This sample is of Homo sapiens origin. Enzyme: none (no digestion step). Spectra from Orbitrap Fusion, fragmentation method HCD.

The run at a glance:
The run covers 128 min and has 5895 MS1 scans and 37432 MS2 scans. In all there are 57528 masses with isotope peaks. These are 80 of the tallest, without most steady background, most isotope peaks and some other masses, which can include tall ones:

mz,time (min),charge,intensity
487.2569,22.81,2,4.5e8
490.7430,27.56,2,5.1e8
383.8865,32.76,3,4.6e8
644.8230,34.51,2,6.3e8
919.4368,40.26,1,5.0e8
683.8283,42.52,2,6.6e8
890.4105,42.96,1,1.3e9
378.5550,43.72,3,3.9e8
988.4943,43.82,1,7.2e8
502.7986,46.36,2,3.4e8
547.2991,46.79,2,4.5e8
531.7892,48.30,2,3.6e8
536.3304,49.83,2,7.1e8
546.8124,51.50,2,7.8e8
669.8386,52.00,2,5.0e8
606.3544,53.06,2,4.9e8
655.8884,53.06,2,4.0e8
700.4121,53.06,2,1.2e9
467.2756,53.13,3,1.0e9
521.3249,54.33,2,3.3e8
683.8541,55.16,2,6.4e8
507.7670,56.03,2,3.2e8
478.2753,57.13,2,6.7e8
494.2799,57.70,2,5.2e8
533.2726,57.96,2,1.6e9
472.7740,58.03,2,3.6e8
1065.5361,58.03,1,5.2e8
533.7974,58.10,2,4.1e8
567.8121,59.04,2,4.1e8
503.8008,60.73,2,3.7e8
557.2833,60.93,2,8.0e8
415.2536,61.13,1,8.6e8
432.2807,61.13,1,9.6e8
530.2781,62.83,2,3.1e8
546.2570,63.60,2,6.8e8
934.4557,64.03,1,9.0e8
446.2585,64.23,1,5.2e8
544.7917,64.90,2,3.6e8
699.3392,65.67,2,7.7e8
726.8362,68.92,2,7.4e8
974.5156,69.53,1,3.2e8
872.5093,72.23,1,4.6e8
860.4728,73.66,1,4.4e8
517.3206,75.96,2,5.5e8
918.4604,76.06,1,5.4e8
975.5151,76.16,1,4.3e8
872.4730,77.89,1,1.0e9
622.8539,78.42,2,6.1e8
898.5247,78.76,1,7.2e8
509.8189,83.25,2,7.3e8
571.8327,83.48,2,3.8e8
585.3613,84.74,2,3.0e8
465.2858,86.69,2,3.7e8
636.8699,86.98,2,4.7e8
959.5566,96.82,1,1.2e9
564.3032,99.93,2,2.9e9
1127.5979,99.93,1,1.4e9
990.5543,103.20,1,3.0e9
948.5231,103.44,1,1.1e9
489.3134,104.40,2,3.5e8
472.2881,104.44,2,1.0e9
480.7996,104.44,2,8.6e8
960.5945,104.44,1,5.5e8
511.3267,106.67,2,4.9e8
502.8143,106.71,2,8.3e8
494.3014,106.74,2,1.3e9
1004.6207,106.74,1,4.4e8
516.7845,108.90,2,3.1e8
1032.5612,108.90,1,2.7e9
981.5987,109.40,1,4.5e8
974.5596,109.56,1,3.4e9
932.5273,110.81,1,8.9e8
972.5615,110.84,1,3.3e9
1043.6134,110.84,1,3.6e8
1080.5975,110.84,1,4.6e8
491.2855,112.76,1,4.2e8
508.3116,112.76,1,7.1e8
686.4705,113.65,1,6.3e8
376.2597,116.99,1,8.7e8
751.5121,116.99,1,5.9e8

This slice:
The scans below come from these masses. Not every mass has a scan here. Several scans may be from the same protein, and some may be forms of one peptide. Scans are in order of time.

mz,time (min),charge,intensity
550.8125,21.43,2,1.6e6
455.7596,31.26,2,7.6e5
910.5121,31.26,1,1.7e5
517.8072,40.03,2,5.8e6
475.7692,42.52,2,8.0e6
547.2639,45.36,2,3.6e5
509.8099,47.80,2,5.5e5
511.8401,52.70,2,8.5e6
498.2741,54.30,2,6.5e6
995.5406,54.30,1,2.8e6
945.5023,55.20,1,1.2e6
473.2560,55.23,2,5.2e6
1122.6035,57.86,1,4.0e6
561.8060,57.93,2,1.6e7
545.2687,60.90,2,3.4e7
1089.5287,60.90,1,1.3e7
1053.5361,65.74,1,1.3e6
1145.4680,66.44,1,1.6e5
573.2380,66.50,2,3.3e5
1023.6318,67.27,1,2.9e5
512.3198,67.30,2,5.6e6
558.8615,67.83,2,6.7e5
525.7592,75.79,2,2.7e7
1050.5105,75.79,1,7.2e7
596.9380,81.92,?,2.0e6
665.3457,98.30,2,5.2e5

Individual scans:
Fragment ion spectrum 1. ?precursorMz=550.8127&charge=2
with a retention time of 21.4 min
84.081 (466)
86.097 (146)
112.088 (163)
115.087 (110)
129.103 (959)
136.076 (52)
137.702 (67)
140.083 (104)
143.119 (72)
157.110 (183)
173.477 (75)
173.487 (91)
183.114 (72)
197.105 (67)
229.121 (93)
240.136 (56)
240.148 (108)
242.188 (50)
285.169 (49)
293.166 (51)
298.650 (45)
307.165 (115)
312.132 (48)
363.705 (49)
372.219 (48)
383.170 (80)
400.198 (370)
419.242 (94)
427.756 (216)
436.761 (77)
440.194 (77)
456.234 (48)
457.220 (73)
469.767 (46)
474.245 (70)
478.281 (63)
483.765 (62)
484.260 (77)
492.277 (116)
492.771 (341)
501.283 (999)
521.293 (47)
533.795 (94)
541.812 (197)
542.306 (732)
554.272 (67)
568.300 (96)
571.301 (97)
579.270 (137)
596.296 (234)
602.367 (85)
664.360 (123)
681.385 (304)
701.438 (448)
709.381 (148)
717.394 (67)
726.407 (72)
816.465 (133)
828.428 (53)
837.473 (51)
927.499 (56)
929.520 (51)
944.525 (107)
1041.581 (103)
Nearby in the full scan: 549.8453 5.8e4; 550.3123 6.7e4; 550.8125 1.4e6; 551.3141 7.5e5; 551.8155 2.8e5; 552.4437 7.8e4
Best candidate: RQDGRIKEV (0.99)
Protein: Phosphatidylinositol 4-phosphate 3-kinase C2 domain-containing subunit alpha (PIK3C2A, O00443)
Assignments: 84.081 = imm(K-NH3), 86.097 = imm(L/I), 112.088 = imm(R-NH3), 229.121 = y2-H2O, 285.169 = b2, 298.650 = b5-NH3++, 307.165 = b5++, 363.705 = b6++, 383.170 = b3-NH3, 400.198 = b3, 419.242 = b7-NH3++, 427.756 = b7++, 440.194 = b4-NH3, 457.220 = b4, 483.765 = b8-NH3++, 492.277 = b8++, 541.812 = parent-H2O++, 542.306 = parent-NH3++, 596.296 = b5-NH3, 701.438 = y6, 709.381 = b6-NH3, 726.407 = b6, 816.465 = y7, 837.473 = b7-NH3, 927.499 = y8-NH3, 944.525 = y8

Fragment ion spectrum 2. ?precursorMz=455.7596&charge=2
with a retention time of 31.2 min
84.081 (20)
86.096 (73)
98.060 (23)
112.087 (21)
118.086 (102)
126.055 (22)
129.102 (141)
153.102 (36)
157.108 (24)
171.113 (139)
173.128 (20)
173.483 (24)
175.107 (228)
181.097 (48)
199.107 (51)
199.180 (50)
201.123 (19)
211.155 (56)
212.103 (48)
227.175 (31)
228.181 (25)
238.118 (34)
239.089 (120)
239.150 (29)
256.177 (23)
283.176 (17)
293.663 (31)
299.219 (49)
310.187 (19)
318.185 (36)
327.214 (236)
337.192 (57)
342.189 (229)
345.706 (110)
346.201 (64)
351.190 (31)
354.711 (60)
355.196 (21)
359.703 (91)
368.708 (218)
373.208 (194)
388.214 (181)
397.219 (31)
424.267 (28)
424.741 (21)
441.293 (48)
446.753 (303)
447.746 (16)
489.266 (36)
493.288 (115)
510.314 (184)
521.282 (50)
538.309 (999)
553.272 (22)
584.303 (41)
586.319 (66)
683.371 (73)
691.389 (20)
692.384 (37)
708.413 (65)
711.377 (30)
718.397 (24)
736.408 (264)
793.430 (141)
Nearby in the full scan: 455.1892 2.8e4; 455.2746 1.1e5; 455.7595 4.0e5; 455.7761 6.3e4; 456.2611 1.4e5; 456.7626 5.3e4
Best candidate: RVAPNPTGV (0.99)
Protein: Epidermal growth factor-like protein 7 (EGFL7, Q9UHF1)
Assignments: 112.087 = imm(R-NH3), 118.086 = y1, 171.113 = internal VA, 175.107 = y2, 181.097 = internal PT-H2O, 199.107 = internal PT, 212.103 = internal PN, 228.181 = a2, 239.150 = b2-NH3, 256.177 = b2, 299.219 = a3, 310.187 = b3-NH3, 318.185 = b6++, 327.214 = b3, 355.196 = y4-H2O, 359.703 = b7-H2O++, 368.708 = b7++, 373.208 = y4, 388.214 = b8-H2O++, 397.219 = b8++, 424.267 = b4, 446.753 = parent-H2O++, 510.314 = a5, 521.282 = b5-NH3, 538.309 = b5, 584.303 = y6, 708.413 = a7, 718.397 = b7-H2O, 736.408 = b7, 793.430 = b8

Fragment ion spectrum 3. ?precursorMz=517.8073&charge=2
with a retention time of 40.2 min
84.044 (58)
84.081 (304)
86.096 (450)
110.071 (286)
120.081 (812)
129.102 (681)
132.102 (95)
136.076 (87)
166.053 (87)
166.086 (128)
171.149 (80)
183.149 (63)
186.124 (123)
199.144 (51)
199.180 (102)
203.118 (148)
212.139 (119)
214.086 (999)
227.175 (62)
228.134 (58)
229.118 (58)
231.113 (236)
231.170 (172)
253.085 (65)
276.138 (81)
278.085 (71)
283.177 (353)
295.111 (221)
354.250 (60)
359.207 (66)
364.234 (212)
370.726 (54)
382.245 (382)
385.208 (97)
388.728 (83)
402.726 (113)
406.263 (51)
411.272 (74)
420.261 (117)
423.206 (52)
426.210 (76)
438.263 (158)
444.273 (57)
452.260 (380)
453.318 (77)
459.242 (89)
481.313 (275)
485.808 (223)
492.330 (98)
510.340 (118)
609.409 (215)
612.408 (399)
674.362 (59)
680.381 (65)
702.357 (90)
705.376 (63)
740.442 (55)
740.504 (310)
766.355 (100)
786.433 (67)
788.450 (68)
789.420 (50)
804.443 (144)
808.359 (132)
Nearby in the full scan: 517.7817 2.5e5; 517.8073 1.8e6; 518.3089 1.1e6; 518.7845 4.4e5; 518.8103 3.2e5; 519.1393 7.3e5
Best candidate: FM[Oxidation]KPGKVVL (0.99)
Protein: Large ribosomal subunit protein eL27 (RPL27, P61353)
Assignments: 84.081 = imm(K-NH3), 86.096 = imm(L/I), 120.081 = imm(F), 132.102 = y1, 231.113 = b2-CH4SO, 231.170 = y2, 283.177 = internal KPG, 295.111 = b2, 359.207 = b3-CH4SO, 382.245 = internal PGKV, 402.726 = b7++, 411.272 = internal KPGK, 423.206 = b3, 444.273 = y8++, 452.260 = b8++, 481.313 = internal PGKVV, 485.808 = parent-CH4SO++, 612.408 = y6, 705.376 = b6, 740.442 = b7-CH4SO, 740.504 = y7, 786.433 = b7-H2O, 804.443 = b7

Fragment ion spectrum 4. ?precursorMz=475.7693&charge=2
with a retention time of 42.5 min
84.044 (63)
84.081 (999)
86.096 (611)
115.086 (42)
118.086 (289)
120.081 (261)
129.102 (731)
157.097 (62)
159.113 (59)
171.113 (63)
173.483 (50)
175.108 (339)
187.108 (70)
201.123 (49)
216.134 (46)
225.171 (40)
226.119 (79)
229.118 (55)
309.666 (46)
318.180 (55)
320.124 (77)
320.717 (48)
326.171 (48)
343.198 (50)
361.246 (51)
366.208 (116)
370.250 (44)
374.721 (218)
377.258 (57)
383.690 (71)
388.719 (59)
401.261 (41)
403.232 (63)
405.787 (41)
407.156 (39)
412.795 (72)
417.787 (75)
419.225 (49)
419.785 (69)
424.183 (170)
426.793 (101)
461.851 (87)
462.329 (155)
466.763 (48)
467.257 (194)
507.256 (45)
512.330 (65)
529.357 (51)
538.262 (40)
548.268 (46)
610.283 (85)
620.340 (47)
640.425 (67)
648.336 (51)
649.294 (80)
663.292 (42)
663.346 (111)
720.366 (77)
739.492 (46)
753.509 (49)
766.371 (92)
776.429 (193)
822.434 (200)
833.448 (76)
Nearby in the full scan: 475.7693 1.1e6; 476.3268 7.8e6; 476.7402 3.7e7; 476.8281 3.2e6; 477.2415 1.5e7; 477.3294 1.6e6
Best candidate: KSKDGFLGV (0.99)
Protein: Selenoprotein N (SELENON, Q9NZV5)
Assignments: 84.081 = imm(K-NH3), 86.096 = imm(L/I), 118.086 = y1, 120.081 = imm(F), 157.097 = y2-H2O, 175.108 = y2, 216.134 = b2, 318.180 = internal GFL, 320.124 = internal DGF, 388.719 = b7++, 466.763 = parent-H2O++, 467.257 = parent-NH3++, 663.346 = b6, 776.429 = b7, 822.434 = y8, 833.448 = b8

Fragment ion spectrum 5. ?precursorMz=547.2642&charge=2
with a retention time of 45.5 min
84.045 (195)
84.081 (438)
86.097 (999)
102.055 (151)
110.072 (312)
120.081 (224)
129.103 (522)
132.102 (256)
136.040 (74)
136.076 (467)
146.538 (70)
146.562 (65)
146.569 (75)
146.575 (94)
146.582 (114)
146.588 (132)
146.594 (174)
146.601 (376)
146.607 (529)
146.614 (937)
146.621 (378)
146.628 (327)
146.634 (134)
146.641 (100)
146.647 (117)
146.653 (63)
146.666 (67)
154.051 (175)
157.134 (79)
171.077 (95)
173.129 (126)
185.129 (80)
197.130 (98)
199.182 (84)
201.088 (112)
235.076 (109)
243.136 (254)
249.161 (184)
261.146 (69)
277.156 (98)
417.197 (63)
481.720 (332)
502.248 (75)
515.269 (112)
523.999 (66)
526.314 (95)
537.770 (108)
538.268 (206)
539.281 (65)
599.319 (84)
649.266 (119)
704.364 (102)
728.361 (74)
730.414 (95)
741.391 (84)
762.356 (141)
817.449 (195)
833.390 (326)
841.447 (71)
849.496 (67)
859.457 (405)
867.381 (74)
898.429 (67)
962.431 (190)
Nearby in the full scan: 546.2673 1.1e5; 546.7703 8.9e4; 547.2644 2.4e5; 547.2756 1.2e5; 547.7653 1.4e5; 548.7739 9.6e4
Best candidate: SM[Oxidation]EERIAEL (0.99)
Protein: Spindle and centriole-associated protein 1 (SPICE1, Q8N0Z3)
Assignments: 84.045 = imm(E-H2O), 86.097 = imm(L/I), 102.055 = imm(E), 132.102 = y1, 171.077 = b2-CH4SO, 235.076 = b2, 243.136 = y2-H2O, 261.146 = y2, 417.197 = b7++, 481.720 = b8++, 515.269 = parent-CH4SO++, 649.266 = b5, 730.414 = y6, 762.356 = b6, 833.390 = b7, 841.447 = y7-H2O, 859.457 = y7, 898.429 = b8-CH4SO, 962.431 = b8

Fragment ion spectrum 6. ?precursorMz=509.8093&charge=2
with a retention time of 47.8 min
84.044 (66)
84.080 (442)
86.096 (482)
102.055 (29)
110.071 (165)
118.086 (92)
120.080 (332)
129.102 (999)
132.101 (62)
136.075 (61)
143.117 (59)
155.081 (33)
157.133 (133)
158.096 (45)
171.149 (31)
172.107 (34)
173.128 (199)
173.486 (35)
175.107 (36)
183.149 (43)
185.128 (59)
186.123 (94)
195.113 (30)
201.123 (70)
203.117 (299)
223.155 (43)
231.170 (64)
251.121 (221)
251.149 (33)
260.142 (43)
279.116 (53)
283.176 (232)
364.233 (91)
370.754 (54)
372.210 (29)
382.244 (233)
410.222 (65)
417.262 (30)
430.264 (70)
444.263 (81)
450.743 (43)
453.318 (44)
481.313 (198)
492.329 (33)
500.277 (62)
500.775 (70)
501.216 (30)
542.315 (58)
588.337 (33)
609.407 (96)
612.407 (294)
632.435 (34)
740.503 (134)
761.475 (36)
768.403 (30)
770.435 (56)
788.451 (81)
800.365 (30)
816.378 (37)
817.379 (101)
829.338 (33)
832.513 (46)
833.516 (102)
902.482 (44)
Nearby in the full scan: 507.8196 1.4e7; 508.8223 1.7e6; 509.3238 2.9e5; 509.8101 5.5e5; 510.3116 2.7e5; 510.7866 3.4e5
Against scan 3, this peptide measures about 16.00 Da lighter. Recurring here: that scan's y1, y2, y6 and y7. Shifted by that mass, divided by the ion's charge: scan 3's b2 to 279.116, b7 to 788.451, b8++ to 444.263.
Best candidate: FMKPGKVVL (0.98)
Protein: Large ribosomal subunit protein eL27 (RPL27, P61353)
Assignments: 84.080 = imm(K-NH3), 86.096 = imm(L/I), 120.080 = imm(F), 132.101 = y1, 231.170 = y2, 251.121 = a2, 279.116 = b2, 283.176 = internal KPG, 370.754 = y7++, 382.244 = internal PGKV, 444.263 = b8++, 481.313 = internal PGKVV, 612.407 = y6, 740.503 = y7, 770.435 = b7-H2O, 788.451 = b7

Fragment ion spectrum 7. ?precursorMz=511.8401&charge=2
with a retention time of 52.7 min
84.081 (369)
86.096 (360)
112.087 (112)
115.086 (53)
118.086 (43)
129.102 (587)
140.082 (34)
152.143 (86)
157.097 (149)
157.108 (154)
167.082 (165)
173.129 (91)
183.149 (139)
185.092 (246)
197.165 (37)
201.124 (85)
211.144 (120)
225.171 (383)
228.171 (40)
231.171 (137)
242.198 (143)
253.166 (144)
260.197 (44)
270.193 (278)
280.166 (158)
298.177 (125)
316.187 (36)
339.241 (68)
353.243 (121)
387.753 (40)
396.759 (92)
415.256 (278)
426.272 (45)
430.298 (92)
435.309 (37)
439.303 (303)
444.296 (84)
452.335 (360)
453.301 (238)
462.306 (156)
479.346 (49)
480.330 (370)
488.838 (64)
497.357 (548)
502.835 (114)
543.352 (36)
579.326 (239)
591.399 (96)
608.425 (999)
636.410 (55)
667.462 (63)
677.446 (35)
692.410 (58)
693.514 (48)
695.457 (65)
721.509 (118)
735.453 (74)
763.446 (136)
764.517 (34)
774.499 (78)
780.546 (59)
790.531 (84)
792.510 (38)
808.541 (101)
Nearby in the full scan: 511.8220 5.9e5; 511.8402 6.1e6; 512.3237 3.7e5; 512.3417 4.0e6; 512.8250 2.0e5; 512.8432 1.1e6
Best candidate: RLPLKPSLV (0.99)
Protein: Phosphatidylinositol 4-phosphate 3-kinase C2 domain-containing subunit alpha (PIK3C2A, O00443)
Assignments: 84.081 = imm(K-NH3), 86.096 = imm(L/I), 112.087 = imm(R-NH3), 118.086 = y1, 231.171 = y2, 242.198 = a2, 253.166 = b2-NH3, 270.193 = b2, 280.166 = internal PSL-H2O, 298.177 = internal PSL, 339.241 = internal PLK, 353.243 = b6++, 387.753 = b7-H2O++, 396.759 = b7++, 415.256 = y4, 426.272 = internal LKPS, 444.296 = b8-H2O++, 452.335 = a4, 453.301 = b8++, 480.330 = b4, 502.835 = parent-H2O++, 543.352 = y5, 591.399 = b5-NH3, 608.425 = b5, 636.410 = internal PLKPSL, 764.517 = a7, 774.499 = b7-H2O, 792.510 = b7

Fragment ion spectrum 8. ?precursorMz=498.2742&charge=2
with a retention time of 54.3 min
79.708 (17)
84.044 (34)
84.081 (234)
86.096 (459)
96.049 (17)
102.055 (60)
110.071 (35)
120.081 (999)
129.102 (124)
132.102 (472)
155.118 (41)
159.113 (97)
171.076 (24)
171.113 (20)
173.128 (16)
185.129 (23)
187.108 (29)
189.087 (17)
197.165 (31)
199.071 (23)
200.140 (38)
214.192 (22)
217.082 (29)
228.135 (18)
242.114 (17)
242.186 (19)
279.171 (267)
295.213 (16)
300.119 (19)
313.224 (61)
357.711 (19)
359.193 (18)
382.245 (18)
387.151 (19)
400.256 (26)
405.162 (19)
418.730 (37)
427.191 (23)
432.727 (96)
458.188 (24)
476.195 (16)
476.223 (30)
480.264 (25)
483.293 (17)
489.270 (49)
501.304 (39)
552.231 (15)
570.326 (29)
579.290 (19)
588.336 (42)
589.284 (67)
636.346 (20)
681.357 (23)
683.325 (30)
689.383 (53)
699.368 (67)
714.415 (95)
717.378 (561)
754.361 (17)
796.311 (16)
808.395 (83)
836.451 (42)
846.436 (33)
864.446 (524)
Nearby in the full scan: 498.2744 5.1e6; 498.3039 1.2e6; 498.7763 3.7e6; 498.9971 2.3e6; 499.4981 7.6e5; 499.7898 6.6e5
Best candidate: KIASTSEFL (0.99)
Protein: Phosphatidylinositol 4-phosphate 3-kinase C2 domain-containing subunit alpha (PIK3C2A, O00443)
Assignments: 84.044 = imm(E-H2O), 84.081 = imm(K-NH3), 86.096 = imm(L/I), 102.055 = imm(E), 120.081 = imm(F), 132.102 = y1, 171.076 = internal ST-H2O, 185.129 = internal IA, 189.087 = internal ST, 199.071 = internal SE-H2O, 214.192 = a2, 217.082 = internal SE, 242.186 = b2, 279.171 = y2, 295.213 = b3-H2O, 313.224 = b3, 359.193 = b7++, 382.245 = b4-H2O, 400.256 = b4, 405.162 = internal STSE, 432.727 = b8++, 483.293 = b5-H2O, 489.270 = parent-H2O++, 501.304 = b5, 570.326 = b6-H2O, 588.336 = b6, 683.325 = y6, 689.383 = a7, 699.368 = b7-H2O, 717.378 = b7, 754.361 = y7, 836.451 = a8, 846.436 = b8-H2O, 864.446 = b8

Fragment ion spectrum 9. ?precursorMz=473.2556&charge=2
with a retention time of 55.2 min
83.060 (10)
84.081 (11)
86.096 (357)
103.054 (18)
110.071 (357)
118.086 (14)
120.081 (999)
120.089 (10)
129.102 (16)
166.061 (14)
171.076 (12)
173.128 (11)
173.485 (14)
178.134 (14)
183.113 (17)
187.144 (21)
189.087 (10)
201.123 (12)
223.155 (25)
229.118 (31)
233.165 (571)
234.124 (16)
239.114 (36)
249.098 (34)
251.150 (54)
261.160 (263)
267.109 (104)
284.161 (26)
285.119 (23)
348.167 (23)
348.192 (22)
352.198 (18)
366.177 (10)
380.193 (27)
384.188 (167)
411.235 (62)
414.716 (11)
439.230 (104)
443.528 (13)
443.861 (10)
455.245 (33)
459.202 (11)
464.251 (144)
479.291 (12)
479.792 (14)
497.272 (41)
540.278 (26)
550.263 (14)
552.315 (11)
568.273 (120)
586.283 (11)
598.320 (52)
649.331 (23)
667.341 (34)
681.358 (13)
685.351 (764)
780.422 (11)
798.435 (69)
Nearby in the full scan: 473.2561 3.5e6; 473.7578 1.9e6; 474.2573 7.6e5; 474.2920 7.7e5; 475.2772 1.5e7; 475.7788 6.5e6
Best candidate: FLSTLHEV (0.99)
Protein: mRNA-decapping enzyme 1A (DCP1A, Q9NPI6)
Assignments: 86.096 = imm(L/I), 110.071 = imm(H), 118.086 = y1, 120.081 = imm(F), 171.076 = internal ST-H2O, 173.128 = internal LS-CO, 183.113 = internal LS-H2O, 189.087 = internal ST, 201.123 = internal LS, 223.155 = internal LH-CO, 229.118 = y2-H2O, 233.165 = a2, 239.114 = internal HE-CO, 249.098 = internal HE-H2O, 251.150 = internal LH, 261.160 = b2, 267.109 = internal HE, 348.192 = b3, 352.198 = internal TLH, 366.177 = y3-H2O, 380.193 = internal LHE, 384.188 = y3, 414.716 = b7++, 439.230 = internal STLH, 464.251 = parent-H2O++, 497.272 = y4, 598.320 = y5, 667.341 = y6-H2O, 685.351 = y6, 780.422 = y7-H2O, 798.435 = y7

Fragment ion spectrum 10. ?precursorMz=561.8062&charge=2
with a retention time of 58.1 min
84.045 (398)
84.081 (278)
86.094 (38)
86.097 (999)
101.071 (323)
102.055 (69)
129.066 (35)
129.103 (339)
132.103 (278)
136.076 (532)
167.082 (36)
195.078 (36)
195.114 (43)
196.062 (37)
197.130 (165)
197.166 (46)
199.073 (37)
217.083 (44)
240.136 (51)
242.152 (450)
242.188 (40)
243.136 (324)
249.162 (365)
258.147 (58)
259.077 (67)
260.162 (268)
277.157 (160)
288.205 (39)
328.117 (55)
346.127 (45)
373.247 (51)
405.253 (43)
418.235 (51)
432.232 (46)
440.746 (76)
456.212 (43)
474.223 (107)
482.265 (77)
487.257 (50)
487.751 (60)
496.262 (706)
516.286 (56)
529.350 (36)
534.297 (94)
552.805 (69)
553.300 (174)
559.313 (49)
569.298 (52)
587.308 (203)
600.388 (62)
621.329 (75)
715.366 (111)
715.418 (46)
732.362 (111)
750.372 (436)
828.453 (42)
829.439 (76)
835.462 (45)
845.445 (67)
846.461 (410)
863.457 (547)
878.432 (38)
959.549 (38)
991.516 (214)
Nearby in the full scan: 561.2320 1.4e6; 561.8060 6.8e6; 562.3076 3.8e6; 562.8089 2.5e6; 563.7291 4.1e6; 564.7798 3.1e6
Best candidate: YLKESEIQL (0.99)
Protein: Spindle and centriole-associated protein 1 (SPICE1, Q8N0Z3)
Assignments: 84.045 = imm(E-H2O), 84.081 = imm(K-NH3), 86.097 = imm(L/I), 101.071 = imm(Q), 102.055 = imm(E), 132.103 = y1, 136.076 = imm(Y), 199.073 = internal ES-H2O, 217.083 = internal ES, 240.136 = internal KE-H2O, 242.152 = y2-H2O, 242.188 = internal LK, 243.136 = y2-NH3, 249.162 = a2, 258.147 = internal KE, 260.162 = y2, 277.157 = b2, 328.117 = internal ESE-H2O, 346.127 = internal ESE, 373.247 = y3, 405.253 = b3, 432.232 = b7++, 474.223 = internal KESE, 487.257 = b8-H2O++, 487.751 = b8-NH3++, 496.262 = b8++, 516.286 = b4-H2O, 534.297 = b4, 552.805 = parent-H2O++, 553.300 = parent-NH3++, 621.329 = b5, 732.362 = b6-H2O, 750.372 = b6, 828.453 = y7-H2O, 829.439 = y7-NH3, 835.462 = a7, 845.445 = b7-H2O, 846.461 = y7, 863.457 = b7, 959.549 = y8, 991.516 = b8

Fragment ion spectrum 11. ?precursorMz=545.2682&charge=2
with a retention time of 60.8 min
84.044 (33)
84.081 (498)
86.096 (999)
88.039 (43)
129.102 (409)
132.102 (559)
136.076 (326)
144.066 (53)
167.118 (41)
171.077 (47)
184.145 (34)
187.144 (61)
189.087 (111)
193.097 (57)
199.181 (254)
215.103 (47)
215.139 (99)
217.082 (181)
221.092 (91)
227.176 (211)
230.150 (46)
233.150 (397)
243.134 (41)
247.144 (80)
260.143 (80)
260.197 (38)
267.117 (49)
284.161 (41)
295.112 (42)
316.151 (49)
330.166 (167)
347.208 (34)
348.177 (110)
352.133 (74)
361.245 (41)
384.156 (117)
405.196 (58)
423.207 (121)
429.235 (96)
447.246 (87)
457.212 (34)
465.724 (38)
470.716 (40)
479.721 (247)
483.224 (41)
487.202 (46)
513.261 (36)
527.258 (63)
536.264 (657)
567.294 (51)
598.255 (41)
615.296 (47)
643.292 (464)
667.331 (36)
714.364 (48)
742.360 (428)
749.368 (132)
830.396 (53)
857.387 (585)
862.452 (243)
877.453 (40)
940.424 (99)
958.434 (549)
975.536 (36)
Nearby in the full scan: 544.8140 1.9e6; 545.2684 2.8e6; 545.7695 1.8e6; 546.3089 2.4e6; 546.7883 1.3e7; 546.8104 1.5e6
Best candidate: KMYGYVDTL (0.99)
Protein: General transcription factor 3C polypeptide 3 (GTF3C3, Q9Y5Q9)
Assignments: 84.081 = imm(K-NH3), 86.096 = imm(L/I), 88.039 = imm(D), 132.102 = y1, 136.076 = imm(Y), 189.087 = internal DT-CO, 193.097 = internal YG-CO, 215.103 = internal VD, 215.139 = y2-H2O, 217.082 = internal DT, 221.092 = internal YG, 233.150 = y2, 260.143 = b2, 267.117 = internal MY-CO, 295.112 = internal MY, 316.151 = internal VDT, 330.166 = y3-H2O, 348.177 = y3, 352.133 = internal MYG, 384.156 = internal YGY, 405.196 = b3-H2O, 423.207 = b3, 429.235 = y4-H2O, 447.246 = y4, 470.716 = b8-H2O++, 479.721 = b8++, 483.224 = internal YGYV, 536.264 = parent-H2O++, 615.296 = a5, 643.292 = b5, 667.331 = y6, 714.364 = a6, 742.360 = b6, 830.396 = y7, 857.387 = b7, 940.424 = b8-H2O, 958.434 = b8

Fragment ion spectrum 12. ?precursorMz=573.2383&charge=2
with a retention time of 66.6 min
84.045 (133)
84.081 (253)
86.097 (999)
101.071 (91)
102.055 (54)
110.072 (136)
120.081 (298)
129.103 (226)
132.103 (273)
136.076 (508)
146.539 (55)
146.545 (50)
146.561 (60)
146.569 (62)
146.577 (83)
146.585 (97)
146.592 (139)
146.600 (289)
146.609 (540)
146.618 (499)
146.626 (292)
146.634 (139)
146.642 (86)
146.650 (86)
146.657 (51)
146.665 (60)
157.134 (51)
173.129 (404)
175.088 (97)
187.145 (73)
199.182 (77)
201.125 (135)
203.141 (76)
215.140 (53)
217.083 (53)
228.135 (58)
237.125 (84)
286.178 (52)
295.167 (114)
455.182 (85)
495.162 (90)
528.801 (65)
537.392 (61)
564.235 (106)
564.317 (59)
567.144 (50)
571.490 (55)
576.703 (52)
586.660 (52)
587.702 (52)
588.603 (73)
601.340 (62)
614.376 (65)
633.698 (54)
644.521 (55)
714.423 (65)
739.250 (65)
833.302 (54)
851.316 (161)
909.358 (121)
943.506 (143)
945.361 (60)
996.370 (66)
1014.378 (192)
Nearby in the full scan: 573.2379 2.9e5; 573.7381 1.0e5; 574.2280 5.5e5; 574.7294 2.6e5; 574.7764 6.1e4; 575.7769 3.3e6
Best candidate: SLDTDGDM[Oxidation]YI (0.90)
Protein: Selenoprotein N (SELENON, Q9NZV5)
Assignments: 86.097 = imm(L/I), 132.103 = y1, 136.076 = imm(Y), 173.129 = a2, 201.125 = b2, 295.167 = y2, 564.235 = parent-H2O++, 833.302 = b8-H2O, 851.316 = b8, 945.361 = y8, 996.370 = b9-H2O, 1014.378 = b9

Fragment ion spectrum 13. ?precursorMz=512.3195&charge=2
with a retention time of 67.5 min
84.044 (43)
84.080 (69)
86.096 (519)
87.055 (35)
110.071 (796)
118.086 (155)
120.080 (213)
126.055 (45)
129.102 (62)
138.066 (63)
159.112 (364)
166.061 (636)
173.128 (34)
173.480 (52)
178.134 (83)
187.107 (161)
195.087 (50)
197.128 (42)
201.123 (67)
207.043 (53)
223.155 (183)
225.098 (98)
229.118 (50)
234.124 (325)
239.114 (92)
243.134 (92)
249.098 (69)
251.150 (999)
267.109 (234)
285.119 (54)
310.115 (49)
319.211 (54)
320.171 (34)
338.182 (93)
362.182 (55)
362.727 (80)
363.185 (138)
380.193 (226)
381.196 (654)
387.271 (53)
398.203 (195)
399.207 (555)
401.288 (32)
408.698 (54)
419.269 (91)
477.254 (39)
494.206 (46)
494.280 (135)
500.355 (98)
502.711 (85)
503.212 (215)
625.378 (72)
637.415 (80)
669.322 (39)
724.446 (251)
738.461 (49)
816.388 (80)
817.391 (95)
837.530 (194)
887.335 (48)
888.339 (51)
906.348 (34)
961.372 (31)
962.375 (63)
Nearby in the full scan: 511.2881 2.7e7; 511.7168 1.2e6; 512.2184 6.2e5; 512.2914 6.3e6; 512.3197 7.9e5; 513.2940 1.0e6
Best candidate: SVISHLLRV (0.99)
Protein: Sorting nexin-4 (SNX4, O95219)
Assignments: 86.096 = imm(L/I), 110.071 = imm(H), 118.086 = y1, 159.112 = a2, 187.107 = b2, 319.211 = y5++, 320.171 = internal ISH-H2O, 338.182 = internal ISH, 362.727 = y6++, 387.271 = y3, 419.269 = y7++, 500.355 = y4, 637.415 = y5, 724.446 = y6, 837.530 = y7

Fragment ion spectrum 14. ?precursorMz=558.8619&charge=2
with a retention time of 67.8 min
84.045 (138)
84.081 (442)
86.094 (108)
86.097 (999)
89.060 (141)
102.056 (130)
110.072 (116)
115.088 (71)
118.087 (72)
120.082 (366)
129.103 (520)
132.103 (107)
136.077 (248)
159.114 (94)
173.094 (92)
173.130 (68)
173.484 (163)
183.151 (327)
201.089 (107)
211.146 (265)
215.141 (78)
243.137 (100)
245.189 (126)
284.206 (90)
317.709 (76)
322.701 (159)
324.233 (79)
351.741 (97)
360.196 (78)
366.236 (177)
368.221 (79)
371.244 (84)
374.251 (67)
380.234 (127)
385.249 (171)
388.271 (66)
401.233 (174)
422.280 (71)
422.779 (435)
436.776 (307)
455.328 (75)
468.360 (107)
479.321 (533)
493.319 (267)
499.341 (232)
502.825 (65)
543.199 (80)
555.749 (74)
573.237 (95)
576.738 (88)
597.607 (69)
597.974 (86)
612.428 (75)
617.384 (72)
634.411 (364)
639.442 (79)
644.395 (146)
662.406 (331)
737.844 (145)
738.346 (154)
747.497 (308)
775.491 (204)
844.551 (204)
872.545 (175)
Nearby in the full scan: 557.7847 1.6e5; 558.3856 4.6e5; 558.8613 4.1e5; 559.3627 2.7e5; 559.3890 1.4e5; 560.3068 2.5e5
Best candidate: RITKYPLLI (0.55) or RLTKYPLLL (0.35) or RITKYPLLL (0.05)
The I/L forms fit the peaks equally well.
Protein: Rho guanine nucleotide exchange factor 2 (ARHGEF2, Q92974) (or a close relative)
Assignments under the best match: 84.081 = imm(K-NH3), 86.097 = imm(L/I), 132.103 = y1, 136.077 = imm(Y), 245.189 = y2, 322.701 = b5-H2O++, 324.233 = internal PLL, 371.244 = b3, 380.234 = b6++, 436.776 = b7++, 455.328 = y4, 493.319 = b8++, 499.341 = b4, 634.411 = a5, 644.395 = b5-H2O, 662.406 = b5, 844.551 = a7, 872.545 = b7

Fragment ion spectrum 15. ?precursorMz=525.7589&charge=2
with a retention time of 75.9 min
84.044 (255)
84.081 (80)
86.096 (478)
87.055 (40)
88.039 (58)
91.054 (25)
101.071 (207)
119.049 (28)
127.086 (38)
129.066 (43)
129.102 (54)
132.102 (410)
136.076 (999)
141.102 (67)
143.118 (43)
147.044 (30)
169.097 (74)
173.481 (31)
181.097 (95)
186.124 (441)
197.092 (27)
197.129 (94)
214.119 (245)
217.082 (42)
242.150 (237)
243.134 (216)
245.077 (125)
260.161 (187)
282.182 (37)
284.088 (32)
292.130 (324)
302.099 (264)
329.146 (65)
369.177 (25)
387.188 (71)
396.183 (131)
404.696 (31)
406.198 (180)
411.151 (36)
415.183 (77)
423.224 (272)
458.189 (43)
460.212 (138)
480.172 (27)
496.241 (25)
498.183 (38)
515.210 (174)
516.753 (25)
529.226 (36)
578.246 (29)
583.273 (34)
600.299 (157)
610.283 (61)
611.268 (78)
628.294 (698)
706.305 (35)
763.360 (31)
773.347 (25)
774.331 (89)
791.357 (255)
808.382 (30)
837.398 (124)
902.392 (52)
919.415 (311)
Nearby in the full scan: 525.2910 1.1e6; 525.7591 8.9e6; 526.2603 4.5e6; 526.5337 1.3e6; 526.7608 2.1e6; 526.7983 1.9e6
Best candidate: NVDEGIYQL (0.99)
Protein: Rho guanine nucleotide exchange factor 2 (ARHGEF2, Q92974)
Assignments: 84.044 = imm(E-H2O), 86.096 = imm(L/I), 87.055 = a1, 88.039 = imm(D), 101.071 = imm(Q), 132.102 = y1, 136.076 = imm(Y), 186.124 = a2, 197.092 = b2-NH3, 214.119 = b2, 217.082 = internal DE-CO, 242.150 = y2-H2O, 243.134 = y2-NH3, 245.077 = internal DE, 260.161 = y2, 284.088 = internal DEG-H2O, 292.130 = internal YQ, 302.099 = internal DEG, 329.146 = b3, 406.198 = y3-NH3, 415.183 = internal DEGI, 423.224 = y3, 458.189 = b4, 498.183 = b5-NH3, 515.210 = b5, 516.753 = parent-H2O++, 600.299 = a6, 610.283 = b6-H2O, 611.268 = b6-NH3, 628.294 = b6, 763.360 = a7, 773.347 = b7-H2O, 774.331 = b7-NH3, 791.357 = b7, 837.398 = y7, 902.392 = b8-NH3, 919.415 = b8

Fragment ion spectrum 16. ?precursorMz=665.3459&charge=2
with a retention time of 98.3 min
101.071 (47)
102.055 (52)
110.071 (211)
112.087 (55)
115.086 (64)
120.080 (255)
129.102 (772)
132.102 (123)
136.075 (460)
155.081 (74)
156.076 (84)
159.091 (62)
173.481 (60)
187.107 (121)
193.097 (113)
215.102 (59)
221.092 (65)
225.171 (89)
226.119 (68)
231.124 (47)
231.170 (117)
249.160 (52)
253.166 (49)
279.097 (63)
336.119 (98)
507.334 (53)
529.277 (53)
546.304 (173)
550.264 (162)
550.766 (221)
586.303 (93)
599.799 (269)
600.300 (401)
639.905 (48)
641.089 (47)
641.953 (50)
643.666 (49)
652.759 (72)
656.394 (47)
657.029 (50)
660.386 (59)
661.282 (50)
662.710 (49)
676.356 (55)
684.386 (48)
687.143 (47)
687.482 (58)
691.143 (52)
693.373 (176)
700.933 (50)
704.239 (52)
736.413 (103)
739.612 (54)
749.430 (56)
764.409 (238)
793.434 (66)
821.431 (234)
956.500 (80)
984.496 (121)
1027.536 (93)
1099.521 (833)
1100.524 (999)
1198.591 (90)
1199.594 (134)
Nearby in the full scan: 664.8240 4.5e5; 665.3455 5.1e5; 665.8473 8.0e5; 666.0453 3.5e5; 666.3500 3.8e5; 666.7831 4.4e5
Best candidate: RLFEFAGYDVL (0.99)
Protein: Arginine--tRNA ligase, cytoplasmic (RARS1, P54136)
Assignments: 102.055 = imm(E), 112.087 = imm(R-NH3), 120.080 = imm(F), 132.102 = y1, 136.075 = imm(Y), 231.170 = y2, 253.166 = b2-NH3, 336.119 = internal GYD, 529.277 = b4-NH3, 546.304 = b4, 550.264 = b9++, 550.766 = b9++ isotope, 599.799 = b10++, 693.373 = b5, 736.413 = a6, 764.409 = b6, 793.434 = a7, 821.431 = b7, 956.500 = a8, 984.496 = b8, 1099.521 = b9, 1100.524 = b9 isotope, 1198.591 = b10

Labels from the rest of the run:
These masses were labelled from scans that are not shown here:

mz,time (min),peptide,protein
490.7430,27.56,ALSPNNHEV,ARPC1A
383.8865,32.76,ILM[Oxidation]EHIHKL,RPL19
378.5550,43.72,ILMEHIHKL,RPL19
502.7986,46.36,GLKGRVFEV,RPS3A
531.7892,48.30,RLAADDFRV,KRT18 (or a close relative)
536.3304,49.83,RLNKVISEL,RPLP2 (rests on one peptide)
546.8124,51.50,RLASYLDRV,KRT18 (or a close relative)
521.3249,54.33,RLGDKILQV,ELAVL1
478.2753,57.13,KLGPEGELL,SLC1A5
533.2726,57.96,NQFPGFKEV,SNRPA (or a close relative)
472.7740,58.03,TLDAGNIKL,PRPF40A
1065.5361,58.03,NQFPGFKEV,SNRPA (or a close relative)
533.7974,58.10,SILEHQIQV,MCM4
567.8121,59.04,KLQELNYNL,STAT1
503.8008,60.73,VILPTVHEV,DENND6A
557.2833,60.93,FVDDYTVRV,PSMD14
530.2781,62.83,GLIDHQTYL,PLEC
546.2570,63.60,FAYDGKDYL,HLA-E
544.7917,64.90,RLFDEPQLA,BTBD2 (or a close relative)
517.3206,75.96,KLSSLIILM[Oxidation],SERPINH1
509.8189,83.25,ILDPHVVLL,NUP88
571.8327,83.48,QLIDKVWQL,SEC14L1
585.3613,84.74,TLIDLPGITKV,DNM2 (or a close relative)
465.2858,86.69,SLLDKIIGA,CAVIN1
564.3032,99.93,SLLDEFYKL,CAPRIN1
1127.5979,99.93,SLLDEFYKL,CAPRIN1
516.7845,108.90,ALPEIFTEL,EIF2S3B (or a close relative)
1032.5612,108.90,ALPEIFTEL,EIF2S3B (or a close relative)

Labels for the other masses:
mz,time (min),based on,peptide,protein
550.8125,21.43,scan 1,RQDGRIKEV,PIK3C2A
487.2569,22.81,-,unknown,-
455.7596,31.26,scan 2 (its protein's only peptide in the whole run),RVAPNPTGV,EGFL7 (rests on one peptide)
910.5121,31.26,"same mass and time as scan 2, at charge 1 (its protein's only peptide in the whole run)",RVAPNPTGV,EGFL7 (rests on one peptide)
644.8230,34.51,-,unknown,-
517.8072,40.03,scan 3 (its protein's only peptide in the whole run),FM[Oxidation]KPGKVVL,RPL27 (rests on one peptide)
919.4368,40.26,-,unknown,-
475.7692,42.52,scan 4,KSKDGFLGV,SELENON
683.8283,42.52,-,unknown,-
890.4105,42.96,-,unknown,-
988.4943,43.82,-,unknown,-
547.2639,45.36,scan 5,SM[Oxidation]EERIAEL,SPICE1
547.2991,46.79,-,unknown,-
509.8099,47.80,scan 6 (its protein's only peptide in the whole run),FMKPGKVVL,RPL27 (rests on one peptide)
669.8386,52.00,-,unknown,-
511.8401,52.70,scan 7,RLPLKPSLV,PIK3C2A
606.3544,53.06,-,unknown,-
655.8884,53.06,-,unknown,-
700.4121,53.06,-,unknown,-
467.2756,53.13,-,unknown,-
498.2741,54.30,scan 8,KIASTSEFL,PIK3C2A
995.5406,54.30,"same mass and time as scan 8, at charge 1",KIASTSEFL,PIK3C2A
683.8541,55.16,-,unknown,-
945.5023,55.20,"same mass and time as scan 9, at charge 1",FLSTLHEV,DCP1A
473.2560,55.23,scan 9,FLSTLHEV,DCP1A
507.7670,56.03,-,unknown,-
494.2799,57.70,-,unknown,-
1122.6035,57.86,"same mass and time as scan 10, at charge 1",YLKESEIQL,SPICE1
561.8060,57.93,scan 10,YLKESEIQL,SPICE1
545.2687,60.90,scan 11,KMYGYVDTL,GTF3C3
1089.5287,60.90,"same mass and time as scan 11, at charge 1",KMYGYVDTL,GTF3C3
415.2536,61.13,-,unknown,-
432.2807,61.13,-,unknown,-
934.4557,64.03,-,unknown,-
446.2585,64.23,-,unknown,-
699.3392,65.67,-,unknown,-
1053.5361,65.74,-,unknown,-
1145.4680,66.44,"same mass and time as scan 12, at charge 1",SLDTDGDM[Oxidation]YI,SELENON
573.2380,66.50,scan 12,SLDTDGDM[Oxidation]YI,SELENON
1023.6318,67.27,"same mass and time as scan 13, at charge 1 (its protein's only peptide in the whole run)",SVISHLLRV,SNX4 (rests on one peptide)
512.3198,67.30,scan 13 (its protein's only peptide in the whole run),SVISHLLRV,SNX4 (rests on one peptide)
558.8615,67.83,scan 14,RITKYPLLI (I or L uncertain),ARHGEF2 (or a close relative)
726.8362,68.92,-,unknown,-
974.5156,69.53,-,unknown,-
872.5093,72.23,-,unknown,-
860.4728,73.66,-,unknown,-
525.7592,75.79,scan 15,NVDEGIYQL,ARHGEF2
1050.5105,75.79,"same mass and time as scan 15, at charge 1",NVDEGIYQL,ARHGEF2
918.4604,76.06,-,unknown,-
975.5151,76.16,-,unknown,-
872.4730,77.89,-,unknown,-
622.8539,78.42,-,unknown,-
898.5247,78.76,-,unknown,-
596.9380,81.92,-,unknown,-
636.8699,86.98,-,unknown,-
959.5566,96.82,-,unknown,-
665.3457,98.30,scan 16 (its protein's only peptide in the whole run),RLFEFAGYDVL,RARS1 (rests on one peptide)
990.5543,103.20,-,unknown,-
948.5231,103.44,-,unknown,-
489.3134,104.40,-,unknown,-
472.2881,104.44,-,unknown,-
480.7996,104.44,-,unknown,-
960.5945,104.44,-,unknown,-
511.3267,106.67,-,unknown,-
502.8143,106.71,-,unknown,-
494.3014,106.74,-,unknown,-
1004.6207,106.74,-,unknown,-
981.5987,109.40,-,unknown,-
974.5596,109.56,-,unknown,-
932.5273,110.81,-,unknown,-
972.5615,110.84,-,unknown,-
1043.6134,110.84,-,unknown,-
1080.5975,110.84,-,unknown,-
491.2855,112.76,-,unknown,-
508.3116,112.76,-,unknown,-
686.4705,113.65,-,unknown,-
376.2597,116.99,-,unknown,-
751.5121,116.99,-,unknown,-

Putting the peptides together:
- Scans 1, 7 and 8: 3 peptides of Phosphatidylinositol 4-phosphate 3-kinase C2 domain-containing subunit alpha (PIK3C2A, O00443). These scans cover residues 229-237, 1092-1100 and 1419-1427 of its 1686 residues.
- Scans 4 and 12: 2 peptides of Selenoprotein N (SELENON, Q9NZV5). These scans cover residues 78-87 and 172-180 of its 590 residues.
- Scans 5 and 10: 2 peptides of Spindle and centriole-associated protein 1 (SPICE1, Q8N0Z3). These scans cover residues 382-390 and 726-734 of its 855 residues.
- Scans 14 and 15: 2 peptides of Rho guanine nucleotide exchange factor 2 (ARHGEF2, Q92974). These scans cover residues 390-398 and 428-436 of its 986 residues. 1 of the peptides could also come from a close relative.